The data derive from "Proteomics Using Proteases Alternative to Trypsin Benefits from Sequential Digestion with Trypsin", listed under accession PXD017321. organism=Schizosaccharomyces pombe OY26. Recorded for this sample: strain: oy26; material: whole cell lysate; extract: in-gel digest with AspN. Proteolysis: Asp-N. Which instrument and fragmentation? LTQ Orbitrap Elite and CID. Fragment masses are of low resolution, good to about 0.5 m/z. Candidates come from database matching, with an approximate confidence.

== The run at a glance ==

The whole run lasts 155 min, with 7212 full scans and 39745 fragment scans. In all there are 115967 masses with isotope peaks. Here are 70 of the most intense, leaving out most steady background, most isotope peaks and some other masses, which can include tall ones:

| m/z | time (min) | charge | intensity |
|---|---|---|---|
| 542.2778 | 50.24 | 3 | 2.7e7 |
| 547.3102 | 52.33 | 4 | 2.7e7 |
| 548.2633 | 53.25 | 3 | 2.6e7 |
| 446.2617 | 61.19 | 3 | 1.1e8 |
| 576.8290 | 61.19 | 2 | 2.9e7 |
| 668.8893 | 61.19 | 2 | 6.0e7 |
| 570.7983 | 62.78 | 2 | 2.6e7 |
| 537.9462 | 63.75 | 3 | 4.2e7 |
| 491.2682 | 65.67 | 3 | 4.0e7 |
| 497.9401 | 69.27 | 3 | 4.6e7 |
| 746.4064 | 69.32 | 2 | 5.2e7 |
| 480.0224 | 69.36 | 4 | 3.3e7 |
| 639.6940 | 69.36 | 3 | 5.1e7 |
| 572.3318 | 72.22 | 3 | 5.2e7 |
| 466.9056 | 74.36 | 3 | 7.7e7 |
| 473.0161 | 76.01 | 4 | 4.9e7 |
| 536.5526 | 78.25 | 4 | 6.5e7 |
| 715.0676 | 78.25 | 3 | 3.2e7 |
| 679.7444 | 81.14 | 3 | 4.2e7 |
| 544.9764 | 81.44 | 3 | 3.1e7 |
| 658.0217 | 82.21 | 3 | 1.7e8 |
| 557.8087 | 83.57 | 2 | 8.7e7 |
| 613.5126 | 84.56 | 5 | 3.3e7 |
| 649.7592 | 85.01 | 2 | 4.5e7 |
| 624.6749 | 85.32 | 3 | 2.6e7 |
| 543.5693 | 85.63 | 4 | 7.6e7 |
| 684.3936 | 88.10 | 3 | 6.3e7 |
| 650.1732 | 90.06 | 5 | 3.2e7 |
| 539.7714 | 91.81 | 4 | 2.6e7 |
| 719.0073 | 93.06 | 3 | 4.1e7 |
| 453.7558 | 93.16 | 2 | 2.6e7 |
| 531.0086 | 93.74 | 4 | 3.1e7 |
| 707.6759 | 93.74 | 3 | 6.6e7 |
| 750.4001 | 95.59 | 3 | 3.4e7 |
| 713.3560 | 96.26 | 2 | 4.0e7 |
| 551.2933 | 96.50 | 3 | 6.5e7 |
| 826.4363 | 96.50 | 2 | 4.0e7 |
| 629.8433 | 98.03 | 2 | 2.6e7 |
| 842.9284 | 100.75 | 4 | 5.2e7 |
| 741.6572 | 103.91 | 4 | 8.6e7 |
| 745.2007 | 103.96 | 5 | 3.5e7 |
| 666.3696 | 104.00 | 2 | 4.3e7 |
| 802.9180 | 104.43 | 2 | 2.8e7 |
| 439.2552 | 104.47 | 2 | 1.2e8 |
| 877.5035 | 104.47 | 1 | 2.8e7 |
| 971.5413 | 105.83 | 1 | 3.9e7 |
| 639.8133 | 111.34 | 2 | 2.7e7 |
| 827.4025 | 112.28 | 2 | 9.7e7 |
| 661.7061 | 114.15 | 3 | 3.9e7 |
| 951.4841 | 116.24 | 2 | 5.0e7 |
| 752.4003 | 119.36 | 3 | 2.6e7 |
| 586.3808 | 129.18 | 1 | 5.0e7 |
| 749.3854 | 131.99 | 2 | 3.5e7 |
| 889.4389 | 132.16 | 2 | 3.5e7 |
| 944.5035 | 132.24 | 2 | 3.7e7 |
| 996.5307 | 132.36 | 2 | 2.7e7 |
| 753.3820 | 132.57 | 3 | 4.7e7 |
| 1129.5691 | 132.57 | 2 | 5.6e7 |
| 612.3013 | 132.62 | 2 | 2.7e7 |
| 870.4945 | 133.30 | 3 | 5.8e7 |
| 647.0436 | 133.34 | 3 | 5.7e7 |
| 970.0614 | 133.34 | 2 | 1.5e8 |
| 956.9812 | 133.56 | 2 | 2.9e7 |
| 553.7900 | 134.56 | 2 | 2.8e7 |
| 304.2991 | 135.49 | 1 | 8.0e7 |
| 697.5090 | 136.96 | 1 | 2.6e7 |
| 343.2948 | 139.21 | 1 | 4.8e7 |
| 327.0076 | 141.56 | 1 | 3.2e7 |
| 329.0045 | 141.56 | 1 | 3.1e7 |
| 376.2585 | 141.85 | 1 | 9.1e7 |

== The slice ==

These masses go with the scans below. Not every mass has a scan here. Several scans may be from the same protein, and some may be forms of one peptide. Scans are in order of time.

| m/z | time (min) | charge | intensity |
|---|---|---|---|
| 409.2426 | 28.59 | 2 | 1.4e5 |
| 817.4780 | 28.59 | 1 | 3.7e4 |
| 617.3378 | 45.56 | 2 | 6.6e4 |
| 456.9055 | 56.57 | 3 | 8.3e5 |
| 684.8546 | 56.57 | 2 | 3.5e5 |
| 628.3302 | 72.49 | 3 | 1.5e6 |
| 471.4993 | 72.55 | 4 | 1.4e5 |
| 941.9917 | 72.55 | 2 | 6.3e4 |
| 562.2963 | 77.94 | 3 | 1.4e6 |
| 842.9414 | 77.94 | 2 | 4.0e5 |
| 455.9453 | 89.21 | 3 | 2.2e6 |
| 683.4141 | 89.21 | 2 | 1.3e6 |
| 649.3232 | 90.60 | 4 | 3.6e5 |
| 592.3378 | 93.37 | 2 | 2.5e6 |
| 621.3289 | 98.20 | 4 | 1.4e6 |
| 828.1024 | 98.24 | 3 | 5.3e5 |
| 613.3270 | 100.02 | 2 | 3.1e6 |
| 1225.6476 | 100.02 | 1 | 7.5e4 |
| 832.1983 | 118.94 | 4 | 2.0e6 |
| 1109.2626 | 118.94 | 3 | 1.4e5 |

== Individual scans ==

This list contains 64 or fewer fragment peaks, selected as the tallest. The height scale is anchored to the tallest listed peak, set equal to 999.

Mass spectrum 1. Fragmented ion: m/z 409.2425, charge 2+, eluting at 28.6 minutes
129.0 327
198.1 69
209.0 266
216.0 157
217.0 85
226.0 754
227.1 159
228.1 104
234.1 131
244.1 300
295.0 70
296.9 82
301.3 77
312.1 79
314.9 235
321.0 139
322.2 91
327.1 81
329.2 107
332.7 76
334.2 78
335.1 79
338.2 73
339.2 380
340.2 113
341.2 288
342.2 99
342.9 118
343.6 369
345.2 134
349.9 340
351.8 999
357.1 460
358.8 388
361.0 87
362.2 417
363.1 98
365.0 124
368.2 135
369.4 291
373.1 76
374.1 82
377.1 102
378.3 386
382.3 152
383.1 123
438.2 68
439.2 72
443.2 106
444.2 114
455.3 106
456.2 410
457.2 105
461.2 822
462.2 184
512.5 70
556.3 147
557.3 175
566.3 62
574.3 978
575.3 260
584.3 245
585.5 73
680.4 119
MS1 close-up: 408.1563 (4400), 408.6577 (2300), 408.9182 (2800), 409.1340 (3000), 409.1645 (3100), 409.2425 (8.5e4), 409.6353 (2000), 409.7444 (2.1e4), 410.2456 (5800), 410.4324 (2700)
Explained peaks: 234.1 y2; 362.2 y3; 461.2 y4; 574.3 y5; 351.8 y6(2+); 244.1 b2; 357.1 b3; 456.2 b4; 584.3 b5; 349.9 b6(2+); 443.2 y4-H2O; 444.2 y4-NH3; 226.0 b2-H2O; 339.2 b3-H2O; 438.2 b4-H2O; 439.2 b4-NH3; 566.3 b5-H2O; 680.4 b6-H2O; 329.2 a3; 216.0 a2 or y2-H2O; 556.3 a5 or y5-H2O; 363.1 y3 13C; 457.2 b4 13C; 462.2 y4 13C; 575.3 y5 13C
Peptide: DKLVKNT 0.99
Protein: Phenylalanine--tRNA ligase alpha subunit (frs2, O42870)

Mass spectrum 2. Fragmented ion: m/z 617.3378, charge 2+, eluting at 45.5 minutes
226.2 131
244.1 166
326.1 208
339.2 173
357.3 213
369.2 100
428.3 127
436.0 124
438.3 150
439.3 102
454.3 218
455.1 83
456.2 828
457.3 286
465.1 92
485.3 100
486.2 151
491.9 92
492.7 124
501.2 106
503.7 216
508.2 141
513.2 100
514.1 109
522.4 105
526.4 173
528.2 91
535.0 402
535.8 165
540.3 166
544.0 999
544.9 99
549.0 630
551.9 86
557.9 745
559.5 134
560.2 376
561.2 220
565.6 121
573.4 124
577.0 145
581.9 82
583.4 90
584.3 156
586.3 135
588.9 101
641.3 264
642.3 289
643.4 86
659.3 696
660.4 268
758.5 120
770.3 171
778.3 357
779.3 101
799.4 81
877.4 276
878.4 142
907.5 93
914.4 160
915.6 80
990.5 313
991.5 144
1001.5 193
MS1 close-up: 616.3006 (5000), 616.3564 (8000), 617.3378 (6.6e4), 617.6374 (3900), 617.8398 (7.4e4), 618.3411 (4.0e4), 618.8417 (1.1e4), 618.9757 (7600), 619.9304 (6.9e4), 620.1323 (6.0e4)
Compared with scan 1, the neutral mass is about 416.19 Da heavier. The peaks in common include scan 1's b2, b3, b4 and b5. Shifted by that mass, divided by the ion's charge: that scan's b6(2+) to 557.9 (b10(2+) here), y3 to 778.3 (y7 here), y4 to 877.4 (y8 here), y5 to 990.5 (y9 here), y6(2+) to 560.2 (y10(2+) here).
Explained peaks: 778.3 y7; 877.4 y8; 990.5 y9; 560.2 y10(2+); 244.1 b2; 357.3 b3; 456.2 b4; 584.3 b5; 799.4 b7; 914.4 b8; 1001.5 b9; 557.9 b10(2+); 339.2 b3-H2O; 428.3 a4; 457.3 b4 13C; 779.3 y7 13C; 878.4 y8 13C; 991.5 y9 13C
Peptide: DKLVKNTDSIT 0.99
Protein: Phenylalanine--tRNA ligase alpha subunit (frs2, O42870)

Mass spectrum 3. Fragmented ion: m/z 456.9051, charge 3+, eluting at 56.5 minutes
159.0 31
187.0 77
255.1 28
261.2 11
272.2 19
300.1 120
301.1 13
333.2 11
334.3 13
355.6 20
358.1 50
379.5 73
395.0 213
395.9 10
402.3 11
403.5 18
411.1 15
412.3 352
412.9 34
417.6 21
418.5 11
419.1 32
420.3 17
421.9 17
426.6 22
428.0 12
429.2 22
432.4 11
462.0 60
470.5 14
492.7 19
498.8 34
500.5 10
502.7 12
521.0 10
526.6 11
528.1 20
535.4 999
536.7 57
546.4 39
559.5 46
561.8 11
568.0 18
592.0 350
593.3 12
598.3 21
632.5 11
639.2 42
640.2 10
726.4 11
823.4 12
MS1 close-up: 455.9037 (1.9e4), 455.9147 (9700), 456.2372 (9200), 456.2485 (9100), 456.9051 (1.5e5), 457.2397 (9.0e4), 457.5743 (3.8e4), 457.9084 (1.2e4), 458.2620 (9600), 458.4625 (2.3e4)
Explained peaks: 598.3 y5; 412.3 y7(2+); 462.0 y8(2+); 535.4 y9(2+); 592.0 y10(2+); 395.0 y10(3+); 187.0 b2; 300.1 b3; 546.4 b5; 429.2 b4-H2O; 159.0 a2
Peptide: DALFVPQQHSAR 0.99
Protein: Phenylalanine--tRNA ligase alpha subunit (frs2, O42870)

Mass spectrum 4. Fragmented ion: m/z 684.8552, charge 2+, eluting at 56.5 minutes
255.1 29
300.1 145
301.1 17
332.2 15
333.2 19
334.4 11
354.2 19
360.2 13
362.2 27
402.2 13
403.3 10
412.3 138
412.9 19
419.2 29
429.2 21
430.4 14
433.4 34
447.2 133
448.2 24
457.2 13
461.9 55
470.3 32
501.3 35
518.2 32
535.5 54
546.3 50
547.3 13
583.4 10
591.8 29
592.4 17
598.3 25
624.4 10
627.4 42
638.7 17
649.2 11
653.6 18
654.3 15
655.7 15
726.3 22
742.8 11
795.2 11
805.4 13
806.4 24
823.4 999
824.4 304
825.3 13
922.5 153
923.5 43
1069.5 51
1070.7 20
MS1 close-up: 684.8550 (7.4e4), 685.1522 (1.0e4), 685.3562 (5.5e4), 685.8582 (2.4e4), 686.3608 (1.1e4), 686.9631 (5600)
The same neutral mass as scan 3, at another charge and at about the same time. The peaks in common include scan 3's b3, b5, y5, y7(2+), y8(2+), y9(2+) and y10(2+).
Explained peaks: 333.2 y3; 470.3 y4; 598.3 y5; 726.3 y6; 823.4 y7; 412.3 y7(2+); 922.5 y8; 461.9 y8(2+); 1069.5 y9; 535.5 y9(2+); 591.8 y10(2+); 627.4 y11(2+); 300.1 b3; 447.2 b4; 546.3 b5; 806.4 y7-NH3; 429.2 b4-H2O; 419.2 a4; 518.2 a5; 448.2 b4 13C; 547.3 b5 13C; 824.4 y7 13C; 923.5 y8 13C; 1070.7 y9 13C
Peptide: DALFVPQQHSAR 0.99
Protein: Phenylalanine--tRNA ligase alpha subunit (frs2, O42870)

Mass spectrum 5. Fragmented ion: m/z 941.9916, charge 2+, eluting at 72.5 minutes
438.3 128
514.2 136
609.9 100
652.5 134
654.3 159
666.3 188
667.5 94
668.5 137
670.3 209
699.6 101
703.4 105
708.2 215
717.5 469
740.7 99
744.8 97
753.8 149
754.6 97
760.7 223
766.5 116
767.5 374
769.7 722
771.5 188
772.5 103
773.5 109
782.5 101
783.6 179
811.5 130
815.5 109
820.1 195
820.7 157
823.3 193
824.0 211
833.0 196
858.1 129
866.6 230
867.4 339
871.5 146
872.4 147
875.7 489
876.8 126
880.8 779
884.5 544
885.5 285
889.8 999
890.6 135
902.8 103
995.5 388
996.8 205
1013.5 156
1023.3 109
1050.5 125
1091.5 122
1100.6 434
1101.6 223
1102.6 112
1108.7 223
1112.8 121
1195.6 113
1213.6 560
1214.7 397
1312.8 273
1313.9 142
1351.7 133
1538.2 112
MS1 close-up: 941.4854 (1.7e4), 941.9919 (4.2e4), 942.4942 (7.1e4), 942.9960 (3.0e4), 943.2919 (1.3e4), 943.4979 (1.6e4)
Explained peaks: 514.2 y5; 771.5 y7; 884.5 y8; 1013.5 y9; 1100.6 y10; 1213.6 y11; 1312.8 y12; 769.7 y14(2+); 820.1 y15(2+); 670.3 b6; 782.5 b14(2+); 889.8 b16(2+); 867.4 y8-NH3; 766.5 b7-NH3; 1351.7 b12-H2O; 772.5 y7 13C; 885.5 y8 13C; 1101.6 y10 13C; 1214.7 y11 13C; 1313.9 y12 13C
Peptide: DETPKVLSEIKEHGTIS 0.99
Protein: Phenylalanine--tRNA ligase alpha subunit (frs2, O42870)

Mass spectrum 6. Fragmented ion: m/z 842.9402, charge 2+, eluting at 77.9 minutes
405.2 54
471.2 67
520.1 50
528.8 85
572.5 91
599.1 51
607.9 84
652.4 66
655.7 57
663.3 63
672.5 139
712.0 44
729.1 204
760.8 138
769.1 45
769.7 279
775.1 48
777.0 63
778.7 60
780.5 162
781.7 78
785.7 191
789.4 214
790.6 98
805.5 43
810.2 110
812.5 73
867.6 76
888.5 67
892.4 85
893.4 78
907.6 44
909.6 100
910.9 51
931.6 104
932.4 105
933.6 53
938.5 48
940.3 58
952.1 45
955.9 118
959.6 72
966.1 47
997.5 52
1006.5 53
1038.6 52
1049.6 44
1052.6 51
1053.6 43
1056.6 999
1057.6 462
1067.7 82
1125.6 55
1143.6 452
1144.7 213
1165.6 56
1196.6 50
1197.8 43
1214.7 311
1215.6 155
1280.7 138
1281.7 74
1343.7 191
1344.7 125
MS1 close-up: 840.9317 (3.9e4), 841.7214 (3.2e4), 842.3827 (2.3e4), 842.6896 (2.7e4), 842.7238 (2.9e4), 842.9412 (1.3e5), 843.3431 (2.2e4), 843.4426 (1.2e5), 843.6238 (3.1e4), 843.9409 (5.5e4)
Explained peaks: 405.2 y3; 789.4 y6; 888.5 y7; 959.6 y8; 1056.6 y9; 528.8 y9(2+); 1143.6 y10; 572.5 y10(2+); 1214.7 y11; 607.9 y11(2+); 1343.7 y12; 672.5 y12(2+); 729.1 y13(2+); 785.7 y14(2+); 471.2 b4; 1052.6 b10; 1165.6 b11; 1280.7 b12; 769.7 b14(2+); 1038.6 y9-H2O; 1125.6 y10-H2O; 1196.6 y11-H2O; 790.6 y6 13C; 1053.6 b10 13C; 1057.6 y9 13C; 1144.7 y10 13C; 1197.8 y11-H2O 13C; 1215.6 y11 13C; 1281.7 b12 13C; 1344.7 y12 13C
Peptide: DLIEASPAVRLDKEE 0.99
Protein: Phenylalanine--tRNA ligase alpha subunit (frs2, O42870)

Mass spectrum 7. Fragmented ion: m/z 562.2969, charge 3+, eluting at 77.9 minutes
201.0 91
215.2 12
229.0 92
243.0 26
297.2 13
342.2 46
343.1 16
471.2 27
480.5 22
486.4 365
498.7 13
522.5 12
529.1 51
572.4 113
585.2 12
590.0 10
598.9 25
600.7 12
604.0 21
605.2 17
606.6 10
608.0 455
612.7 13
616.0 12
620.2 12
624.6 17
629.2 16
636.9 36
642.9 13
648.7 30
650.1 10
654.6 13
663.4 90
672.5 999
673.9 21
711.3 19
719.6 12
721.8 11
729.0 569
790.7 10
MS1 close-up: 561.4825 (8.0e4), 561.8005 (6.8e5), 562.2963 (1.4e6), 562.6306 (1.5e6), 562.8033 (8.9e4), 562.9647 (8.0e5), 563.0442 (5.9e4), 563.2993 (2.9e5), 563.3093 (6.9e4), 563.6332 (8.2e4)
Same neutral mass as scan 6, in a different charge state and at about the same time. Recurring here: that scan's b4, y9(2+), y10(2+), y11(2+), y12(2+) and y13(2+).
Explained peaks: 529.1 y9(2+); 572.4 y10(2+); 608.0 y11(2+); 672.5 y12(2+); 729.0 y13(2+); 486.4 y13(3+); 229.0 b2; 342.2 b3; 471.2 b4; 598.9 y11-H2O(2+); 663.4 y12-H2O(2+); 201.0 a2
Peptide: DLIEASPAVRLDKEE 0.90
Protein: Phenylalanine--tRNA ligase alpha subunit (frs2, O42870)

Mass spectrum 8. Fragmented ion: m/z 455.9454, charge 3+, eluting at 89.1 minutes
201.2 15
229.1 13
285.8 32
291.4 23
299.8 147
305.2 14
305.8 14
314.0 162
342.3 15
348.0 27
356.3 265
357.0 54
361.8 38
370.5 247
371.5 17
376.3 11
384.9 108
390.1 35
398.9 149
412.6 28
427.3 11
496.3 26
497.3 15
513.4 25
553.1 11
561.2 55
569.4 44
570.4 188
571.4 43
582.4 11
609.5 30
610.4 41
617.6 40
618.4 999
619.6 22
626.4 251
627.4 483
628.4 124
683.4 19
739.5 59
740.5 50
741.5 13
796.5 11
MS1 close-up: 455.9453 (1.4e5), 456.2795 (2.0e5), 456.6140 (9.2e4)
Explained peaks: 570.4 y5; 285.8 y5(2+); 627.4 y6; 569.4 y10(2+); 513.4 b4; 626.4 b5; 739.5 b6; 370.5 b6(2+); 796.5 b7; 398.9 b7(2+); 610.4 y6-NH3; 496.3 b4-NH3; 314.0 b5(2+) or y6(2+); 571.4 y5 13C; 628.4 y6 13C
Peptide: DIRQLIGPKVNL 0.99
Protein: Phenylalanine--tRNA ligase alpha subunit (frs2, O42870)

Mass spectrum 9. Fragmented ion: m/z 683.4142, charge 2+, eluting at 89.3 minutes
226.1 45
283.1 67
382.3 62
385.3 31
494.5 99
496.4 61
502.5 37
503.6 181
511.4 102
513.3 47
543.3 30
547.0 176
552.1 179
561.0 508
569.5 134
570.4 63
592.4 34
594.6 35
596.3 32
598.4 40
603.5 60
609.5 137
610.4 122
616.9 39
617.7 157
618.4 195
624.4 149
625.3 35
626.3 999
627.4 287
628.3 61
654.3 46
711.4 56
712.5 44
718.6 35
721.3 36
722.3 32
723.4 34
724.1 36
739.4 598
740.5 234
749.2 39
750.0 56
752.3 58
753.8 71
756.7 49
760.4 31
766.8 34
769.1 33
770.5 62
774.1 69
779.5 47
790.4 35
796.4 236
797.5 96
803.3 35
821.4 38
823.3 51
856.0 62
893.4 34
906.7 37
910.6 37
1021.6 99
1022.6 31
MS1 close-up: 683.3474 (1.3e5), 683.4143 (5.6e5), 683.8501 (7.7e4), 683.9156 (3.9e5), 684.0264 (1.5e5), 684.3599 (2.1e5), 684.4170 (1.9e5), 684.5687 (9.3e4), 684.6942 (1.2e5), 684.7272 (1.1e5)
The same neutral mass as scan 8, in a different charge state and at about the same time. The peaks in common include scan 8's b4, b5, b6, b7, y5, y6 and y10(2+).
Explained peaks: 570.4 y5; 627.4 y6; 740.5 y7; 569.5 y10(2+); 385.3 b3; 513.3 b4; 626.3 b5; 739.4 b6; 796.4 b7; 1021.6 b9; 511.4 b9(2+); 561.0 b10(2+); 723.4 y7-NH3; 496.4 b4-NH3; 779.5 b7-NH3; 598.4 a5; 711.4 a6; 628.3 y6 13C; 797.5 b7 13C; 1022.6 b9 13C
Peptide: DIRQLIGPKVNL 0.99
Protein: Phenylalanine--tRNA ligase alpha subunit (frs2, O42870)

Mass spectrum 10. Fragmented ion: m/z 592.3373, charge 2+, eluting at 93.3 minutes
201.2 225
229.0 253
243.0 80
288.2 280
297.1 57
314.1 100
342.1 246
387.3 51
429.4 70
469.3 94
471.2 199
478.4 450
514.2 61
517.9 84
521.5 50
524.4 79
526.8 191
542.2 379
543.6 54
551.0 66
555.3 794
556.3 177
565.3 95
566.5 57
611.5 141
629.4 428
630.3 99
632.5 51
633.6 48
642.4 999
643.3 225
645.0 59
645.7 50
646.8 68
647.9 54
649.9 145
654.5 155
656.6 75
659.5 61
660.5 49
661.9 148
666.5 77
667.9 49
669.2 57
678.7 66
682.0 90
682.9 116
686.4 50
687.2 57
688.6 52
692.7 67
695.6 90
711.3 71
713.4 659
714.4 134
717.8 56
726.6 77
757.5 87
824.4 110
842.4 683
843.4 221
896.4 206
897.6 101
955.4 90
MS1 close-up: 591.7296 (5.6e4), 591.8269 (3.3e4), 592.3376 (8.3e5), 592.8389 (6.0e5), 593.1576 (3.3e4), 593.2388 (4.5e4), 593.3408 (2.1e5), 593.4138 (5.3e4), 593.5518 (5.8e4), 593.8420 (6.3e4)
Compared with scan 6, the neutral mass is about 501.21 Da lighter. Recurring here: scan 6's b4. Shifted by that mass: that scan's y6 to 288.2 (y2 here), y7 to 387.3 (y3 here), y9 to 555.3 (y5 here), y10 to 642.4 (y6 here), y11 to 713.4 (y7 here).
Explained peaks: 288.2 y2; 387.3 y3; 555.3 y5; 642.4 y6; 713.4 y7; 842.4 y8; 955.4 y9; 478.4 y9(2+); 229.0 b2; 342.1 b3; 471.2 b4; 542.2 b5; 629.4 b6; 896.4 b9; 824.4 y8-H2O; 524.4 b5-H2O; 201.2 a2; 314.1 a3; 514.2 a5; 556.3 y5 13C; 630.3 b6 13C; 643.3 y6 13C; 714.4 y7 13C; 843.4 y8 13C
Peptide: DLIEASPAVRL 0.99
Protein: Phenylalanine--tRNA ligase alpha subunit (frs2, O42870)

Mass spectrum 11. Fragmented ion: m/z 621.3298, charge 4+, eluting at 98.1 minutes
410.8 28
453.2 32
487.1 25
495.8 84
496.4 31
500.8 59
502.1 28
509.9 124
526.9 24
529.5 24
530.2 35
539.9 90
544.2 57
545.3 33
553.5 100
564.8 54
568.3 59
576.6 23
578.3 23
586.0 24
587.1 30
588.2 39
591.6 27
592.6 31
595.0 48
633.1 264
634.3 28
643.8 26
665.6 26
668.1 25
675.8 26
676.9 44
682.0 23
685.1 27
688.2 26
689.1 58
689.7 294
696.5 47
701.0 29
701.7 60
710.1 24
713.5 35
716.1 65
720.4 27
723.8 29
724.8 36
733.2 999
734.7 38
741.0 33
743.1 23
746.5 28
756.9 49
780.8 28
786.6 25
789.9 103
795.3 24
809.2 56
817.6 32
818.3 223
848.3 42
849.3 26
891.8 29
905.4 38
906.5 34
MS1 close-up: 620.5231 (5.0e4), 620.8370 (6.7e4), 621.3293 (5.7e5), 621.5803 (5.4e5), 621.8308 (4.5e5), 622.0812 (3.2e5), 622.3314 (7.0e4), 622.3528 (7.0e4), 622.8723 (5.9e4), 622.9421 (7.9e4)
Explained peaks: 633.1 y11(2+); 689.7 y12(2+); 733.2 y13(2+); 818.3 y15(2+); 905.4 b8; 509.9 b9(2+); 553.5 b10(2+); 539.9 y15-H2O(3+); 789.9 y14(2+) or y21(3+)
Peptide: DVRC[Carbamidomethyl]LGFGLSLERPTMIKYGVA 0.99
Protein: Phenylalanine--tRNA ligase alpha subunit (frs2, O42870)

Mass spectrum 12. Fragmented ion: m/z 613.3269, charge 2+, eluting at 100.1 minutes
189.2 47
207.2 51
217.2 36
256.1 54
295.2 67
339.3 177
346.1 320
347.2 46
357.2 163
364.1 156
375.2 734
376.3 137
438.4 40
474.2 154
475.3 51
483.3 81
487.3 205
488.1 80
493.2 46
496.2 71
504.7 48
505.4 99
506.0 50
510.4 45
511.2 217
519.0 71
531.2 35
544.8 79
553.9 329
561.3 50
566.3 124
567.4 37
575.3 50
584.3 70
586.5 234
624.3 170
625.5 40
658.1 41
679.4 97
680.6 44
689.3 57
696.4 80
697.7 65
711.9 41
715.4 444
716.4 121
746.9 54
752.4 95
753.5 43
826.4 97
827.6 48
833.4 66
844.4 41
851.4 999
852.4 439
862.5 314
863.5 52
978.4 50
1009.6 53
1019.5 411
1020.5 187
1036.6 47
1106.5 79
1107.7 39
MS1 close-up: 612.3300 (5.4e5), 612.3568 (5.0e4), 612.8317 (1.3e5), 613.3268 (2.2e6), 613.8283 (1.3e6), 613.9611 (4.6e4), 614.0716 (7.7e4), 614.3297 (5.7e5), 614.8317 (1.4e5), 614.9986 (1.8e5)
Explained peaks: 375.2 y4; 474.2 y5; 715.4 y7; 862.5 y8; 1009.6 y9; 505.4 y9(2+); 217.2 b2; 364.1 b3; 511.2 b4; 624.3 b5; 752.4 b6; 851.4 b7; 1019.5 b9; 1106.5 b10; 553.9 b10(2+); 357.2 y4-H2O; 584.3 y6-H2O; 844.4 y8-H2O; 346.1 b3-H2O; 493.2 b4-H2O; 833.4 b7-H2O; 483.3 a4; 376.3 y4 13C; 475.3 y5 13C; 716.4 y7 13C; 753.5 b6 13C; 852.4 b7 13C; 863.5 y8 13C; 1020.5 b9 13C; 1107.7 b10 13C
Peptide: DTFFLKVPAST 0.99
Protein: Phenylalanine--tRNA ligase alpha subunit (frs2, O42870)

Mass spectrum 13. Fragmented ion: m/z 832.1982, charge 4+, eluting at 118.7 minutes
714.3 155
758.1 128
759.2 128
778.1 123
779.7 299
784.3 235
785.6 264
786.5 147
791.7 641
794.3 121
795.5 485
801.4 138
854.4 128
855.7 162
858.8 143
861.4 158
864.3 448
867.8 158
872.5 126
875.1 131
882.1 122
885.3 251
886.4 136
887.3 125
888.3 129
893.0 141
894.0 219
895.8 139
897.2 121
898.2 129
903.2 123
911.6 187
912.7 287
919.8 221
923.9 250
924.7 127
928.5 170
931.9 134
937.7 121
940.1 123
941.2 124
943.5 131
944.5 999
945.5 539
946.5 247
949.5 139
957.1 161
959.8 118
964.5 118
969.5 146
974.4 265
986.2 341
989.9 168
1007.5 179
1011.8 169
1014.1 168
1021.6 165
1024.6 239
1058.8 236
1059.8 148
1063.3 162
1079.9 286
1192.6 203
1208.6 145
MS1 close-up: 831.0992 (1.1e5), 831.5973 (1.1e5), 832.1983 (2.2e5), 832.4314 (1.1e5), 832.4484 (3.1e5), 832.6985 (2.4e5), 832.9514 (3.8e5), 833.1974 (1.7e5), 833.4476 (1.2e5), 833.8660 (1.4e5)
Explained peaks: 944.5 y8; 957.1 y16(2+); 1021.6 y17(2+); 986.2 y25(3+); 911.6 b8; 1058.8 b9; 885.3 b15(2+); 945.5 y8 13C; 1059.8 b9 13C
Peptide: [Acetyl]-SKLEALQVFLLEKLNEKNEIPNTSHLEF 0.90
Protein: Phenylalanine--tRNA ligase alpha subunit (frs2, O42870)

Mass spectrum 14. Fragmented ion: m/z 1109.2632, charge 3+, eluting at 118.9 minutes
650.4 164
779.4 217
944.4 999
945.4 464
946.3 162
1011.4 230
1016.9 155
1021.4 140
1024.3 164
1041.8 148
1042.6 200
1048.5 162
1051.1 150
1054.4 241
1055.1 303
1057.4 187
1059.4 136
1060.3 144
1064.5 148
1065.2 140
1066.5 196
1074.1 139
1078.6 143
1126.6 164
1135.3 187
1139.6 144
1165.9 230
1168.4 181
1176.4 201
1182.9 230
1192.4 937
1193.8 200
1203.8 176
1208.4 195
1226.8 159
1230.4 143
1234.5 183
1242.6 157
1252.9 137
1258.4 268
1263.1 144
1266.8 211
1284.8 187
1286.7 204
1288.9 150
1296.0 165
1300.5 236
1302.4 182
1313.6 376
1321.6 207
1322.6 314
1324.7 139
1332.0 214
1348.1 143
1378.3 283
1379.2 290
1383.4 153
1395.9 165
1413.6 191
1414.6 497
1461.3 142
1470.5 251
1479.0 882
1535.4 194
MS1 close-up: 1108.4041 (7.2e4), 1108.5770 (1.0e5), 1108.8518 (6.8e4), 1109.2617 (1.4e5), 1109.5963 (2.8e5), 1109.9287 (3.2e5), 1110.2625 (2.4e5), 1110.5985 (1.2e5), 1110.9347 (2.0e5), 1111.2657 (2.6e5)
Explained peaks: 944.4 y8; 1057.4 y9; 1300.5 y11; 1021.4 y17(2+); 1208.4 y20(2+); 1321.6 y22(2+); 1378.3 y23(2+); 1066.5 y27(3+); 1284.8 b11; 1135.3 b19(2+); 1266.8 b11-H2O; 945.4 y8 13C
Peptide: [Acetyl]-SKLEALQVFLLEKLNEKNEIPNTSHLEF 0.90
Protein: Phenylalanine--tRNA ligase alpha subunit (frs2, O42870)

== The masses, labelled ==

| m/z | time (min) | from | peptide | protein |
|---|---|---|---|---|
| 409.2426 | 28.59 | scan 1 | DKLVKNT | frs2 |
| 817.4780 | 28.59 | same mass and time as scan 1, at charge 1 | DKLVKNT | frs2 |
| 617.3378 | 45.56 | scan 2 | DKLVKNTDSIT | frs2 |
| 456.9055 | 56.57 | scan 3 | DALFVPQQHSAR | frs2 |
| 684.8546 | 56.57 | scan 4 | DALFVPQQHSAR | frs2 |
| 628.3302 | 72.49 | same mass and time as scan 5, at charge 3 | DETPKVLSEIKEHGTIS | frs2 |
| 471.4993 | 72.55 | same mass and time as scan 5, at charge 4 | DETPKVLSEIKEHGTIS | frs2 |
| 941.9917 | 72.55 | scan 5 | DETPKVLSEIKEHGTIS | frs2 |
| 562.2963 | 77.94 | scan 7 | DLIEASPAVRLDKEE | frs2 |
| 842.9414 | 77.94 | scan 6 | DLIEASPAVRLDKEE | frs2 |
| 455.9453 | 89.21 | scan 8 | DIRQLIGPKVNL | frs2 |
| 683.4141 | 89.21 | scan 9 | DIRQLIGPKVNL | frs2 |
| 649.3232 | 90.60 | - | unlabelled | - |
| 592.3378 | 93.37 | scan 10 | DLIEASPAVRL | frs2 |
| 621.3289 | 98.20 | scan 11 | DVRC[Carbamidomethyl]LGFGLSLERPTMIKYGVA | frs2 |
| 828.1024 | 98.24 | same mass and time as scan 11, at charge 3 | DVRC[Carbamidomethyl]LGFGLSLERPTMIKYGVA | frs2 |
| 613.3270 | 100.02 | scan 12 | DTFFLKVPAST | frs2 |
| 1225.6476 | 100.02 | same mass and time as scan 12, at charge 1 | DTFFLKVPAST | frs2 |
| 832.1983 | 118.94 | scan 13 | [Acetyl]-SKLEALQVFLLEKLNEKNEIPNTSHLEF | frs2 |
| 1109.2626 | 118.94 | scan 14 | [Acetyl]-SKLEALQVFLLEKLNEKNEIPNTSHLEF | frs2 |

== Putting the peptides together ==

- Scans 1, 2, 3, 4, 5, 6, 7, 8, 9, 10, 11, 12, 13 and 14: 10 peptides of Phenylalanine--tRNA ligase alpha subunit (frs2, O42870). These scans cover residues 2-29, 123-150, 259-270, 274-284 and 451-499 of its 499 residues.